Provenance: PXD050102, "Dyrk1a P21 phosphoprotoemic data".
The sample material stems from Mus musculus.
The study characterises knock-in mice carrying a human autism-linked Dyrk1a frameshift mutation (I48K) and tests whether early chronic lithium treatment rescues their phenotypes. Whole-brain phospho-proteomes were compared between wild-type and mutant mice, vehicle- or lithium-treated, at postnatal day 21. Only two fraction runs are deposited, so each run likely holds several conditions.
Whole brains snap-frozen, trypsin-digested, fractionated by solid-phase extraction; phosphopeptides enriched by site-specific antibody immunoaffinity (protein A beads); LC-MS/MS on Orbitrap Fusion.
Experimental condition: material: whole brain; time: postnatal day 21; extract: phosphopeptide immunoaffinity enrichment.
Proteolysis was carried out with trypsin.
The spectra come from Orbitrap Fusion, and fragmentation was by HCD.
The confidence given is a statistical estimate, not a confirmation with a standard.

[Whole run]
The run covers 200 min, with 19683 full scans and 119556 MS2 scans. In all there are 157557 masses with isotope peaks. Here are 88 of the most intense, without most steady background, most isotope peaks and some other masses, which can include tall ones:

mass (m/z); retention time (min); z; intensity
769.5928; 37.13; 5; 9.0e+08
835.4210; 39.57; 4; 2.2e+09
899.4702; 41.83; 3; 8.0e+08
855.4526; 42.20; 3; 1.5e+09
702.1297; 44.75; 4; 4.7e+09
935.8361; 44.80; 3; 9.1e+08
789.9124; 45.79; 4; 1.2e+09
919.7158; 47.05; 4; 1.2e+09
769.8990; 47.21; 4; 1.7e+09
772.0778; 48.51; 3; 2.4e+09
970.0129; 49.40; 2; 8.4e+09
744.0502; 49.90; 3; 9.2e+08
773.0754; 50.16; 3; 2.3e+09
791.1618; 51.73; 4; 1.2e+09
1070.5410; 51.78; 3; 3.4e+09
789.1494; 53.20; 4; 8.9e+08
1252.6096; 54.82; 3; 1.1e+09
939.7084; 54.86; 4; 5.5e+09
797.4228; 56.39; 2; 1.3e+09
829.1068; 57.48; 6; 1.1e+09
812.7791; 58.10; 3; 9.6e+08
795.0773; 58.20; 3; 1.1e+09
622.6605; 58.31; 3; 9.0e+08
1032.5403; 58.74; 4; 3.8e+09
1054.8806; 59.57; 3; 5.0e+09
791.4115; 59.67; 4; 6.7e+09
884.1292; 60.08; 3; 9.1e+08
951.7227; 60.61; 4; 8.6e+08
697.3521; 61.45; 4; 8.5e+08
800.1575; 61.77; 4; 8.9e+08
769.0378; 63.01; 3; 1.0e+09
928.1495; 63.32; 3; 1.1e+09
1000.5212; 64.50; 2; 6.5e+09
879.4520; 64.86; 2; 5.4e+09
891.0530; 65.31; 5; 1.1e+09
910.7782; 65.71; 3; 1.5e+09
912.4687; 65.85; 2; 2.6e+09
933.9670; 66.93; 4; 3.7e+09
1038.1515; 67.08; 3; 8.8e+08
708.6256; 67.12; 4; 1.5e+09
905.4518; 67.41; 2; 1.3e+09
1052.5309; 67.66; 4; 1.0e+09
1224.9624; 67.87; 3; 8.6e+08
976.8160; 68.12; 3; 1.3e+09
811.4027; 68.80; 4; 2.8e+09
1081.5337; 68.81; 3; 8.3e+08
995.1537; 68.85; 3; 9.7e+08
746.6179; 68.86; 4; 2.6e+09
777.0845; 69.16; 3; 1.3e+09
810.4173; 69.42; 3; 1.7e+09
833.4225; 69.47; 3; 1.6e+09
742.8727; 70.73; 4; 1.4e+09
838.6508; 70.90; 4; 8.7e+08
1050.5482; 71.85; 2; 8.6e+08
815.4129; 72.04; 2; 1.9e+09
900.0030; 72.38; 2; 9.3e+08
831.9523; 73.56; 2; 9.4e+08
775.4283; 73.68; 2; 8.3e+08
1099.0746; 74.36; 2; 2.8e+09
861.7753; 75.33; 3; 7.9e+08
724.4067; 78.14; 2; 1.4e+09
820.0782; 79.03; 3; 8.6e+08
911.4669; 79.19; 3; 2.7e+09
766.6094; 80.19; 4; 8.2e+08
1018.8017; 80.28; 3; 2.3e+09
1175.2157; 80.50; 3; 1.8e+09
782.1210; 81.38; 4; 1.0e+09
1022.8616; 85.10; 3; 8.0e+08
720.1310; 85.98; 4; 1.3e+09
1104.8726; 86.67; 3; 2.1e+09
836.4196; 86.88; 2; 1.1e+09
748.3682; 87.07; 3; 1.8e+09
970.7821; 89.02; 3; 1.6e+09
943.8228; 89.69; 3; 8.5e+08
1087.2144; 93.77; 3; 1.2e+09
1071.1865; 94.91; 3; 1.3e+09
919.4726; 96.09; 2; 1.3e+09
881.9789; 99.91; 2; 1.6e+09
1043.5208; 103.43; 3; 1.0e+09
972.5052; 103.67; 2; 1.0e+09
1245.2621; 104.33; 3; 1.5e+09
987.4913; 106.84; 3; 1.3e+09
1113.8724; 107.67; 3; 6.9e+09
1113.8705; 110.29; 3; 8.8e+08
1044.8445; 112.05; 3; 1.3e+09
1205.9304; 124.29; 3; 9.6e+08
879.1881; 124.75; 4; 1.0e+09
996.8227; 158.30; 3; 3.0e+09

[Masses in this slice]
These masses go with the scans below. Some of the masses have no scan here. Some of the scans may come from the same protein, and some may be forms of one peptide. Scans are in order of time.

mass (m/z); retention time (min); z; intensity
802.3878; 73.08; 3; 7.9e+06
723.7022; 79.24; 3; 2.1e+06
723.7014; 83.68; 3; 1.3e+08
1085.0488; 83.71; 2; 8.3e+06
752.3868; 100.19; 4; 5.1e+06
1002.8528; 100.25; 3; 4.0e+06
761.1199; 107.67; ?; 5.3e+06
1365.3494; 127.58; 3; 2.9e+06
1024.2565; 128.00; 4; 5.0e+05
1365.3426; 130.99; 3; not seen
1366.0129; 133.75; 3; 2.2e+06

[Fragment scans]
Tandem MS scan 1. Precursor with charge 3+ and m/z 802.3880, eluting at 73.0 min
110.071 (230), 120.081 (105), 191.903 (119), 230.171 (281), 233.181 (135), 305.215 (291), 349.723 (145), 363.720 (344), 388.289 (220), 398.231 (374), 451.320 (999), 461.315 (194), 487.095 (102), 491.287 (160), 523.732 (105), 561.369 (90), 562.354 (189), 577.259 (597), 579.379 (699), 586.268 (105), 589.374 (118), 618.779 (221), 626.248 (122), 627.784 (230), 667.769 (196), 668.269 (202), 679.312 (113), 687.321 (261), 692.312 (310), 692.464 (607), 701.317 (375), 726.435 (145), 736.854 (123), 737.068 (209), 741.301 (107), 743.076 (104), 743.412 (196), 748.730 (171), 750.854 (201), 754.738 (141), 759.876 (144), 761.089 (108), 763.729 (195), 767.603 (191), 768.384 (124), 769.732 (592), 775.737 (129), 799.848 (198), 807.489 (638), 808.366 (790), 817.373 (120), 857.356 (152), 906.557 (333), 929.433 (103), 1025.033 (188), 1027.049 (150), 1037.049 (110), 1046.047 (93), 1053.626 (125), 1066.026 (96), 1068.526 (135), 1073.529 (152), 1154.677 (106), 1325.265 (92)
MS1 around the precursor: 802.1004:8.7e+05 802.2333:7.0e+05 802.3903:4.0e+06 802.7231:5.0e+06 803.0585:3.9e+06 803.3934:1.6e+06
Match: (tmtpro)-RQHS(ph)Y(ph)DTFVDLQK(tmtpro)
Certainty: 98%
Matched peaks:
451.320  y1+
808.366  b10-H3PO4++
579.379  y2+
807.489  y4+
692.464  y3+
577.259  b6-H3PO4++
769.732  p-H3PO4+++
701.317  b8-H3PO4++
398.231  b4-H3PO4++
363.720  b3++
906.557  y5+
305.215  whole tag
110.071  H immonium
627.784  b7-H3PO4++
668.269  b7-H2O++ M+1
750.854  b9-H3PO4++
799.848  b9++
667.769  b7-H2O++
461.315  b1+
562.354  y2-NH3+
857.356  b10++
726.435  b3+
1053.626  y6+
626.248  b6++
589.374  b2+
741.301  b8-H2O++
1154.677  y7+
120.081  F immonium
561.369  y2-H2O+

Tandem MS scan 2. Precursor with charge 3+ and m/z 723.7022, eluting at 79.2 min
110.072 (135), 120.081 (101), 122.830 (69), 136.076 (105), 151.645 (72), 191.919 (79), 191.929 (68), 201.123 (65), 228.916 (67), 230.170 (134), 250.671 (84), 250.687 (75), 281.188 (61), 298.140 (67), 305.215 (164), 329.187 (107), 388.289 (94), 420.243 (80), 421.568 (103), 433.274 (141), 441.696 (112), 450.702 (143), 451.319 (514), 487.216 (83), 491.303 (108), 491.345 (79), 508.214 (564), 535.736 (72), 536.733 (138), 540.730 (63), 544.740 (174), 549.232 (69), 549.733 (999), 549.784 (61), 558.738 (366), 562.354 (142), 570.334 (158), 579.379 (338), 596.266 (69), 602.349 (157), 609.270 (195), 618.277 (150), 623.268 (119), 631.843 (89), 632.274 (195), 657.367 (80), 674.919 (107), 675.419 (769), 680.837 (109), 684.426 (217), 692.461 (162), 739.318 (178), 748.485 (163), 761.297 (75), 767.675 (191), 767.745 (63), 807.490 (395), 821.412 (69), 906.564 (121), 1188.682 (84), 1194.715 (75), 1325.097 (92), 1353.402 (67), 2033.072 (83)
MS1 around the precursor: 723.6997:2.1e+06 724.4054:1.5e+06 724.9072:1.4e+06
Relative to scan 1, the neutral mass is about 236.06 Da lighter. The peaks in common include scan 1's y1+, y2+, y3+, y4+ and y5+. Moved by the same mass, divided by the ion's charge: scan 1's b6++ to 508.214 (b5++ here), b10++ to 739.318 (b9++ here).
Match: (tmtpro)-QHSY(ph)DTFVDLQK(tmtpro)
Certainty: 99%
Matched peaks:
549.733  b6-H2O++
508.214  b5++
451.319  y1+
807.490  y4+
558.738  b6++
579.379  y2+
632.274  b7++
739.318  b9++
305.215  whole tag
692.461  y3+
570.334  b2+
450.702  b4++
562.354  y2-NH3+
433.274  b1+
110.072  H immonium
906.564  y5+
623.268  b7-H2O++
441.696  b4-H2O++
329.187  b3++
136.076  Y immonium
120.081  F immonium
657.367  b3+

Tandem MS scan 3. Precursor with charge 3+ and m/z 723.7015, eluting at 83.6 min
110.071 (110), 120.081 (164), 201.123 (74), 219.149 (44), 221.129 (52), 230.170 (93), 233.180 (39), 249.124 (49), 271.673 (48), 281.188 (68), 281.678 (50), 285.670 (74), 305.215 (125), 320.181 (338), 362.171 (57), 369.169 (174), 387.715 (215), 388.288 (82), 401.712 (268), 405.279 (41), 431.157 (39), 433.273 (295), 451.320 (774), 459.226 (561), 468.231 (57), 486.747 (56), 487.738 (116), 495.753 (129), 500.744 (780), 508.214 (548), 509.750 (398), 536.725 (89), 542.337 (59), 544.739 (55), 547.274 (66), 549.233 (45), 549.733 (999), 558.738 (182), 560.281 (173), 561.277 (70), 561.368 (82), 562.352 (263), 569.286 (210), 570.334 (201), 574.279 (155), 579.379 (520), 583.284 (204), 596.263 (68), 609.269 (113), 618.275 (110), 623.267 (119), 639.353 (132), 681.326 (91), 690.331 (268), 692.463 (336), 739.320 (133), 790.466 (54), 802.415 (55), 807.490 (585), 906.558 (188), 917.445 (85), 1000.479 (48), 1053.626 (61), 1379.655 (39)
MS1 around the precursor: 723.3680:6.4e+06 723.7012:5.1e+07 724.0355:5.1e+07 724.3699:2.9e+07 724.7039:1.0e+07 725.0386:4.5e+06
Same precursor as scan 2, but 4 min later. A modification may sit on another residue here, which would move the fragments between the two sites. Shared peaks include that scan's b5++, b6++, b9++, y1+, y2+, y3+, y4+ and y5+.
Match: (tmtpro)-QHS(ph)YDTFVDLQK(tmtpro)
Certainty: 99%
Matched peaks:
549.733  b6-H2O++
451.320  y1+
807.490  y4+
459.226  b5-H3PO4++
508.214  b5++
579.379  y2+
509.750  b6-H3PO4++
320.181  b3-H3PO4++
692.463  y3+
433.273  b1+
690.331  b9-H3PO4++
401.712  b4-H3PO4++
562.352  y2-NH3+
583.284  b7-H3PO4++
570.334  b2+
906.558  y5+
558.738  b6++
369.169  b3++
120.081  F immonium
739.320  b9++
639.353  b3-H3PO4+
305.215  whole tag
623.267  b7-H2O++
110.071  H immonium
917.445  b5-H3PO4+
561.368  y2-H2O+
285.670  b2++
1053.626  y6+
542.337  a2+
362.171  int(FVD)
802.415  b4-H3PO4+
790.466  y4-NH3+
221.129  int(TF-CO)
281.678  y2-NH3++
249.124  int(TF)
405.279  a1+
1379.655  b9-H3PO4+

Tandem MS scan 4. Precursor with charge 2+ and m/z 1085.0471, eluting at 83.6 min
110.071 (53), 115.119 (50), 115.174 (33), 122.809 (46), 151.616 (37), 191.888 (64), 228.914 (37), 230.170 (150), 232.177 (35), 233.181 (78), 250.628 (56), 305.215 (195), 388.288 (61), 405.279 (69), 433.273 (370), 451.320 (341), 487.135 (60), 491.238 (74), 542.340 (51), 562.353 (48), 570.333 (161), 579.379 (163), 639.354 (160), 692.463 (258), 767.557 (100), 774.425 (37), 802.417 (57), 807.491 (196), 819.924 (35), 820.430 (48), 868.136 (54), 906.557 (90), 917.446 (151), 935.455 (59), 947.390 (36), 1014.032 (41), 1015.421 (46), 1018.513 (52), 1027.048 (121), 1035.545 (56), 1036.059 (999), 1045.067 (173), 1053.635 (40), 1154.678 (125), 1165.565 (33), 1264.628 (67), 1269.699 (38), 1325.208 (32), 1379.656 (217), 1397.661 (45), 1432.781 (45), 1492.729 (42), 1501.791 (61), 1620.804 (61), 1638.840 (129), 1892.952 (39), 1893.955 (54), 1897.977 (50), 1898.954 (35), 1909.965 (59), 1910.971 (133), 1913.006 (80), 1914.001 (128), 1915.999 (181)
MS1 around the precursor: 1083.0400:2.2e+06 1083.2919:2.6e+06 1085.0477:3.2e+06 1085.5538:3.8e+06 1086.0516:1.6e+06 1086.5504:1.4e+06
The same neutral mass as scan 3, at another charge and at about the same time. Shared peaks include that scan's b1+, b2+, y1+, y2+, y3+, y4+, y5+ and y6+.
Match: (tmtpro)-QHS(ph)YDTFVDLQK(tmtpro)
Certainty: 99%
Matched peaks:
1036.059  p-H3PO4++
433.273  b1+
451.320  y1+
692.463  y3+
1379.656  b9-H3PO4+
807.491  y4+
305.215  whole tag
579.379  y2+
570.333  b2+
639.354  b3-H3PO4+
917.446  b5-H3PO4+
1638.840  y11-H3PO4+
1154.678  y7+
906.557  y5+
405.279  a1+
1264.628  b8-H3PO4+
1501.791  y10-H3PO4+
1620.804  b11-H3PO4+
802.417  b4-H3PO4+
110.071  H immonium
542.340  a2+
562.353  y2-NH3+
820.430  y11-H3PO4++ M+1
1015.421  b5+
1492.729  b10-H3PO4+
1053.635  y6+
1269.699  y8+
819.924  y11-H3PO4++
1165.565  b7-H3PO4+

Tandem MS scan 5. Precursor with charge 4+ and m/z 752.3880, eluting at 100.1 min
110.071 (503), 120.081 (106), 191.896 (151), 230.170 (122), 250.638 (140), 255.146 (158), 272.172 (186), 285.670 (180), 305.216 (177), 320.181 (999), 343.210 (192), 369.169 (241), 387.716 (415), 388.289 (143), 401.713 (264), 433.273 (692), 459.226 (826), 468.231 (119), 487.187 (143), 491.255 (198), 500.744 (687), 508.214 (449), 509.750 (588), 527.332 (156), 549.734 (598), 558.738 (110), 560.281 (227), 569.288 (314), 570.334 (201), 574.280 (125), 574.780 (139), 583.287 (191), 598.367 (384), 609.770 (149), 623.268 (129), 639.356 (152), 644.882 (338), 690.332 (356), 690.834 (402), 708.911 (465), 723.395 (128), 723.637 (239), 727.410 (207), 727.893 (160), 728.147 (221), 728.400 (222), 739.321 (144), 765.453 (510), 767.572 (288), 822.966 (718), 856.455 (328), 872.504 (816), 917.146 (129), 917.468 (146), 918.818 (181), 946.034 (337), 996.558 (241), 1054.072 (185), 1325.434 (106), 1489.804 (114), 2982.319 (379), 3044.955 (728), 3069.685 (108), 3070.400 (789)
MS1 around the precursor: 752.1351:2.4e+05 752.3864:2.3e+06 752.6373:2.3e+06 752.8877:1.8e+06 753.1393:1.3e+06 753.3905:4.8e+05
Compared with scan 2, this peptide measures about 837.44 Da heavier. Shared peaks include scan 2's b1+, b2+, b5++, b6++ and b9++.
Match: (tmtpro)-QHS(ph)YDTFVDLQK(tmtpro)EEAALAPR
Certainty: 99%
Matched peaks:
320.181  b3-H3PO4++
459.226  b5-H3PO4++
872.504  y13++
822.966  y12++
433.273  b1+
549.734  b6-H2O++
509.750  b6-H3PO4++
765.453  y11++
110.071  H immonium
708.911  y10++
508.214  b5++
690.834  b9-H3PO4++ M+1
598.367  y6+
690.332  b9-H3PO4++
644.882  y9++
946.034  y14++
856.455  y8+
401.713  b4-H3PO4++
369.169  b3++
996.558  y15++
728.400  p-H3PO4++++ M+2
728.147  p-H3PO4++++ M+1
727.410  y7+
570.334  b2+
343.210  y3+
583.287  b7-H3PO4++
272.172  y2+
1054.072  y16++
285.670  b2++
305.216  whole tag
727.893  p-H3PO4++++
255.146  y2-NH3+
527.332  y5+
639.356  b3-H3PO4+
739.321  b9++
623.268  b7-H2O++
558.738  b6++
120.081  F immonium

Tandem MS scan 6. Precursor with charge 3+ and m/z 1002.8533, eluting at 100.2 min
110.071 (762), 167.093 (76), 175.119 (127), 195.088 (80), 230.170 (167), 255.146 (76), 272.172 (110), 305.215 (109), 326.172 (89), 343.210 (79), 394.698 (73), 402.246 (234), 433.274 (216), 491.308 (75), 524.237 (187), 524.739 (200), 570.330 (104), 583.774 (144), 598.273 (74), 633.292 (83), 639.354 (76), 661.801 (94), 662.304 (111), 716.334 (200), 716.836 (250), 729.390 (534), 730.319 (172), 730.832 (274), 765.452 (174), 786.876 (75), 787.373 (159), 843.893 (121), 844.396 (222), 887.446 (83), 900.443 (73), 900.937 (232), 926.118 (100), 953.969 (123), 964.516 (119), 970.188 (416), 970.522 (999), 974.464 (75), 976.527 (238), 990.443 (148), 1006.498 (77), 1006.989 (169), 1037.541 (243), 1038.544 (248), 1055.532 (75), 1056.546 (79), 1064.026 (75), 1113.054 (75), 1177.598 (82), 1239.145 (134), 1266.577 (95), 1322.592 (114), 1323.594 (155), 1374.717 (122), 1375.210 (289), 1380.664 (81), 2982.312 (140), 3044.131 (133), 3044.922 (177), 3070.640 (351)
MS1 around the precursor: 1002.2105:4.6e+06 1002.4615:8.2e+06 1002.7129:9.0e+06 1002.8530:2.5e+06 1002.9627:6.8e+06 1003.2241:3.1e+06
Match: (tmtpro)-QHSY(ph)DTFVDLQK(tmtpro)EEAALAPR
Certainty: 45%
Could also be: (tmtpro)-QHS(ph)YDTFVDLQK(tmtpro)EEAALAPR (40%)
The peaks do not settle the modification site.
Matched peaks for the first candidate:
970.522  p-H3PO4+++ M+1
110.071  H immonium
970.188  p-H3PO4+++
433.274  b1+
765.452  y11++
730.319  b9-H2O++
175.119  y1+
272.172  y2+
305.215  whole tag
570.330  b2+
343.210  y3+
639.354  b3-H2O+
255.146  y2-NH3+

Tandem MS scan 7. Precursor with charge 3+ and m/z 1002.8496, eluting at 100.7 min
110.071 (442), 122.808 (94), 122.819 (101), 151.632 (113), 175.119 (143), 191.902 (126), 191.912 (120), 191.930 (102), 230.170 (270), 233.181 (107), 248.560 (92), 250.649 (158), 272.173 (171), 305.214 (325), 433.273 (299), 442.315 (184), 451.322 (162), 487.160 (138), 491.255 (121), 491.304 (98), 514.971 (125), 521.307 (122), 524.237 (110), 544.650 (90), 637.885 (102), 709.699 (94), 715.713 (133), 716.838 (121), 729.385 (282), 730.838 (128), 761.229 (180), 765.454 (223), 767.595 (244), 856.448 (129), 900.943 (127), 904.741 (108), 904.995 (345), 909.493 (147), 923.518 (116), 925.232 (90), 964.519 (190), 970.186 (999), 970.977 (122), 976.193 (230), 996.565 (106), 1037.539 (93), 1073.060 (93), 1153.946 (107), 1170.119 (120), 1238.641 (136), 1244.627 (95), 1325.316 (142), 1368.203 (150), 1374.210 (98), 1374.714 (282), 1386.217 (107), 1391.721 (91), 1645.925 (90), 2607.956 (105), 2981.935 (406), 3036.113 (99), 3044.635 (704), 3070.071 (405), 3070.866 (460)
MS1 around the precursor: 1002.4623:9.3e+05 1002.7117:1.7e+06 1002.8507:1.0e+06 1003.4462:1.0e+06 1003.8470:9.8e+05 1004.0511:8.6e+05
Same neutral mass as scan 5, at another charge. Shared peaks include scan 5's b1+, y2+, y8+, y11++ and y15++.
Match: (tmtpro)-QHS(ph)YDTFVDLQK(tmtpro)EEAALAPR
Certainty: 55%
Could also be: (tmtpro)-QHSY(ph)DTFVDLQK(tmtpro)EEAALAPR (30%)
The peaks do not settle the modification site.
Matched peaks for the first candidate:
970.186  p-H3PO4+++
110.071  H immonium
305.214  whole tag
433.273  b1+
765.454  y11++
272.173  y2+
1368.203  b18++
175.119  y1+
1238.641  y19-H3PO4++
856.448  y8+
1170.119  y18-H3PO4++
996.565  y15++

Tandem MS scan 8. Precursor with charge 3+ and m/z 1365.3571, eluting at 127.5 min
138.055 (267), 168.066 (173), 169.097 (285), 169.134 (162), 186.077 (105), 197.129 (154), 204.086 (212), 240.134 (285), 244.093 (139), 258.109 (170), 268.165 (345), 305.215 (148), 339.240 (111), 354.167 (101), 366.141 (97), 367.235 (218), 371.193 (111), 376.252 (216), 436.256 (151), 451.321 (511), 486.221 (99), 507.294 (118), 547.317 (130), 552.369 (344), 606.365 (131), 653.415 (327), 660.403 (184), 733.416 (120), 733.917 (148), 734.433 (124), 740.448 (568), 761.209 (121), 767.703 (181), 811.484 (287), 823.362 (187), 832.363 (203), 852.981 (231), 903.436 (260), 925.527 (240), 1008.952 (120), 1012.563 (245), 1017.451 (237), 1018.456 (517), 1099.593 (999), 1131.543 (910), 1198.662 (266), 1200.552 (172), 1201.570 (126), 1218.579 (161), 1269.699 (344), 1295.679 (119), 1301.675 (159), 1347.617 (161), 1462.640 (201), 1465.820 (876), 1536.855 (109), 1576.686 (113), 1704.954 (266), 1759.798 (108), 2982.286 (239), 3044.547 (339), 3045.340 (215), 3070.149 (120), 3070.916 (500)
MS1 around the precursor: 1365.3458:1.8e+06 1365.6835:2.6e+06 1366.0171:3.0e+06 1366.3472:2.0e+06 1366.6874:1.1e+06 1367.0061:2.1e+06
Match: (tmtpro)-AGNLY(ph)DISEDNSLQELDQPAAPVAVSSNASTTK(tmtpro)
Certainty: 90%
Matched peaks:
1099.593  y8+
1131.543  b7+
1465.820  y12+
740.448  y4+
1018.456  b6+
451.321  y1+
268.165  int(APV)
552.369  y2+
1269.699  y10+
653.415  y3+
811.484  y5+
169.097  int(PA)
240.134  int(PAA)
1198.662  y9+
1704.954  y15+
903.436  b5+
1012.563  y7+
925.527  y6+
852.981  y15++
367.235  int(PVAV)
376.252  b1+
1462.640  b10+
660.403  b4+
258.109  int(QE)
169.134  int(PV-CO)
1347.617  b9+
1218.579  b8+
197.129  int(PV)
436.256  int(PAAPV)
305.215  whole tag
733.917  y12++ M+1
244.093  int(DQ)
547.317  b3+
733.416  y12++
507.294  int(PAAPVA)
1576.686  b11+
371.193  int(LQE)
1536.855  y13+
486.221  int(QELD)

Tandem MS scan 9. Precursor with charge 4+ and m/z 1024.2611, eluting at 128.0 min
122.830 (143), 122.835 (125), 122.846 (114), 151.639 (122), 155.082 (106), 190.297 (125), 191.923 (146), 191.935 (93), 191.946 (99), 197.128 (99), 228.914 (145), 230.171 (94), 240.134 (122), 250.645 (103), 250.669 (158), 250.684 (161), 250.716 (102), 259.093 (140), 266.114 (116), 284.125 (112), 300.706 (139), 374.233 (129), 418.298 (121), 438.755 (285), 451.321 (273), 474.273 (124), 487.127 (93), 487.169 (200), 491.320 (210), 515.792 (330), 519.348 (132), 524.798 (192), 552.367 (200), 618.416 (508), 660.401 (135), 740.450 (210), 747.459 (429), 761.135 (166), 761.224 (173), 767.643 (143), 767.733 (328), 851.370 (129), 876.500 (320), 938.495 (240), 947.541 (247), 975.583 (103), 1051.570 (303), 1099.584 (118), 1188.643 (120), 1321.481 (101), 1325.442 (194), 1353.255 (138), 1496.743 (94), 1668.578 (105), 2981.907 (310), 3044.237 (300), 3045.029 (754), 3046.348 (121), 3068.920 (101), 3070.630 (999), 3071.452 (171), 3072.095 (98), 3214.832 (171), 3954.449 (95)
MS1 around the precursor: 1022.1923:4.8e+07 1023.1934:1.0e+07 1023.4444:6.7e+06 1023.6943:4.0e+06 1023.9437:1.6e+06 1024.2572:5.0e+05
The same neutral mass as scan 8, at another charge and at about the same time. A modification may sit on another residue here, which would move the fragments between the two sites. Recurring here: scan 8's b4+, y1+, y2+, y4+ and y8+.
Match: (tmtpro)-AGNLYDISEDNS(ph)LQELDQPAAPVAVSSNASTTK(tmtpro)
Certainty: 65%
Could also be: (tmtpro)-AGNLYDIS(ph)EDNSLQELDQPAAPVAVSSNASTTK(tmtpro) (15%)
The peaks do not settle the modification site.
Matched peaks for the first candidate:
1051.570  b7+
451.321  y1+
938.495  b6+
740.450  y4+
552.367  y2+
660.401  b4+
1099.584  y8+
1496.743  b11+

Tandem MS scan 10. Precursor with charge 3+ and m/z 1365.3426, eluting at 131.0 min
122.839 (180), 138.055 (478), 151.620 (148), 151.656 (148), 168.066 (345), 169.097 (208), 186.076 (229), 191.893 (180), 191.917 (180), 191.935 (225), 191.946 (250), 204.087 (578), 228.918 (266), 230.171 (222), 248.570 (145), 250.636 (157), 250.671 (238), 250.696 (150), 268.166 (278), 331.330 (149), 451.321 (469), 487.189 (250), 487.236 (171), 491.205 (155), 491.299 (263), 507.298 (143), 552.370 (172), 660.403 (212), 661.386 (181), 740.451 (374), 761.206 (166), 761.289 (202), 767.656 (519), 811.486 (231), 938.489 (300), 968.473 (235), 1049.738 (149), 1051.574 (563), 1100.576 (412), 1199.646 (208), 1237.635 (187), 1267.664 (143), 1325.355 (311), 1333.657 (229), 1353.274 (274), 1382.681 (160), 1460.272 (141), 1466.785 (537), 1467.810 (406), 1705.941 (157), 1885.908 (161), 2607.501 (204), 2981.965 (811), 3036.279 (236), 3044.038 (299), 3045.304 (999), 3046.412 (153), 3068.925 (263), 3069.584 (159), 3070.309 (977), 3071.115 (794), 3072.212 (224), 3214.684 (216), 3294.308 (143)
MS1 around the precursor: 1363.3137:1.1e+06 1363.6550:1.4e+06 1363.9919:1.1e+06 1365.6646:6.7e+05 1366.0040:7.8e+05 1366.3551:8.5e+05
Match: (tmtpro)-AGNLYDISEDNSLQELDQPAAPVAVSS(ph)NASTTK(tmtpro)
Certainty: 40%
Could also be: (tmtpro)-AGNLYDISEDNSLQELDQPAAPVAVS(ph)SNASTTK(tmtpro) (40%); (tmtpro)-AGNLYDISEDNS(ph)LQELDQPAAPVAVSSNASTTK(tmtpro) (10%)
The peaks do not settle the modification site.
Matched peaks for the first candidate:
1051.574  b7+
451.321  y1+
740.451  y4+
938.489  b6+
811.486  y5+
660.403  b4+
552.370  y2+
1382.681  b10+
1267.664  b9+

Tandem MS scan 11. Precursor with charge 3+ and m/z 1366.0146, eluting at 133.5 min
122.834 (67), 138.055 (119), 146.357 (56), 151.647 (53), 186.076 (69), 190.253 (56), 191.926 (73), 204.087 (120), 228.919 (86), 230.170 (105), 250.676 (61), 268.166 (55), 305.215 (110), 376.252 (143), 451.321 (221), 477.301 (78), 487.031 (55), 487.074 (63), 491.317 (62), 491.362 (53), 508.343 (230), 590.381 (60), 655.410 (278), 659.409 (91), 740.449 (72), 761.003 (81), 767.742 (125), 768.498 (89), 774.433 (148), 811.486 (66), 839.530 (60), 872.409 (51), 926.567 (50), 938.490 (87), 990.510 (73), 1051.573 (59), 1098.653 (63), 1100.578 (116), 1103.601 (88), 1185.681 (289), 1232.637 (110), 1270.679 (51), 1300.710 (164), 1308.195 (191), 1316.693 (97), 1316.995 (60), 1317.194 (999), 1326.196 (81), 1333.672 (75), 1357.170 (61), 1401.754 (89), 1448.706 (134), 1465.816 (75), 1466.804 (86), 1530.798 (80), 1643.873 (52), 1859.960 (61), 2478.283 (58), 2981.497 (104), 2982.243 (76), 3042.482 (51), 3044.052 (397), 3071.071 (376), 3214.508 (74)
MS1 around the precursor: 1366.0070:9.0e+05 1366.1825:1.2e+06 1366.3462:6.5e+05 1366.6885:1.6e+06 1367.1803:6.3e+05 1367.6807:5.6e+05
Match: (tmtpro)-AGNLYDIS(ph)EDNSLQELDQPAAPVAVSSN(deam)ASTTK(tmtpro) via the M+1 peak
Certainty: 90%
Matched peaks:
1317.194  y23++
451.321  y1+
376.252  b1+
1100.578  y8+
305.215  whole tag
938.490  b6+
1466.804  y12+
740.449  y4+
811.486  y5+
1051.573  b7+
268.166  int(APV)
1270.679  y10+

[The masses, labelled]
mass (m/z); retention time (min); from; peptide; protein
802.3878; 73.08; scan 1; (tmtpro)-RQHS(ph)Y(ph)DTFVDLQK(tmtpro); Grin2b
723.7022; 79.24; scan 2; (tmtpro)-QHSY(ph)DTFVDLQK(tmtpro); Grin2b
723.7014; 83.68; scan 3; (tmtpro)-QHS(ph)YDTFVDLQK(tmtpro); Grin2b
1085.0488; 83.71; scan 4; (tmtpro)-QHS(ph)YDTFVDLQK(tmtpro); Grin2b
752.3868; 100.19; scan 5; (tmtpro)-QHS(ph)YDTFVDLQK(tmtpro)EEAALAPR; Grin2b
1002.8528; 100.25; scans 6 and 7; (tmtpro)-QHS(ph)YDTFVDLQK(tmtpro)EEAALAPR (site uncertain); Grin2b
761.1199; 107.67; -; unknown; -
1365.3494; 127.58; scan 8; (tmtpro)-AGNLY(ph)DISEDNSLQELDQPAAPVAVSSNASTTK(tmtpro); Grin2b
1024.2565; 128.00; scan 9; (tmtpro)-AGNLYDISEDNS(ph)LQELDQPAAPVAVSSNASTTK(tmtpro) (uncertain); Grin2b, if the peptide is right
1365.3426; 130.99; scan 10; (tmtpro)-AGNLYDISEDNSLQELDQPAAPVAVSS(ph)NASTTK(tmtpro) (site uncertain); Grin2b
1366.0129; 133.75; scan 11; (tmtpro)-AGNLYDIS(ph)EDNSLQELDQPAAPVAVSSN(deam)ASTTK(tmtpro) via the M+1 peak; Grin2b

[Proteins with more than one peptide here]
- Scans 1, 2, 3, 4, 5, 6, 7, 8, 10 and 11: 4 peptides of Glutamate receptor ionotropic, NMDA 2B (Grin2b, Q01097). These scans cover residues 1248-1280 and 1300-1320 of its 1482 residues. Scan 9 may belong here too.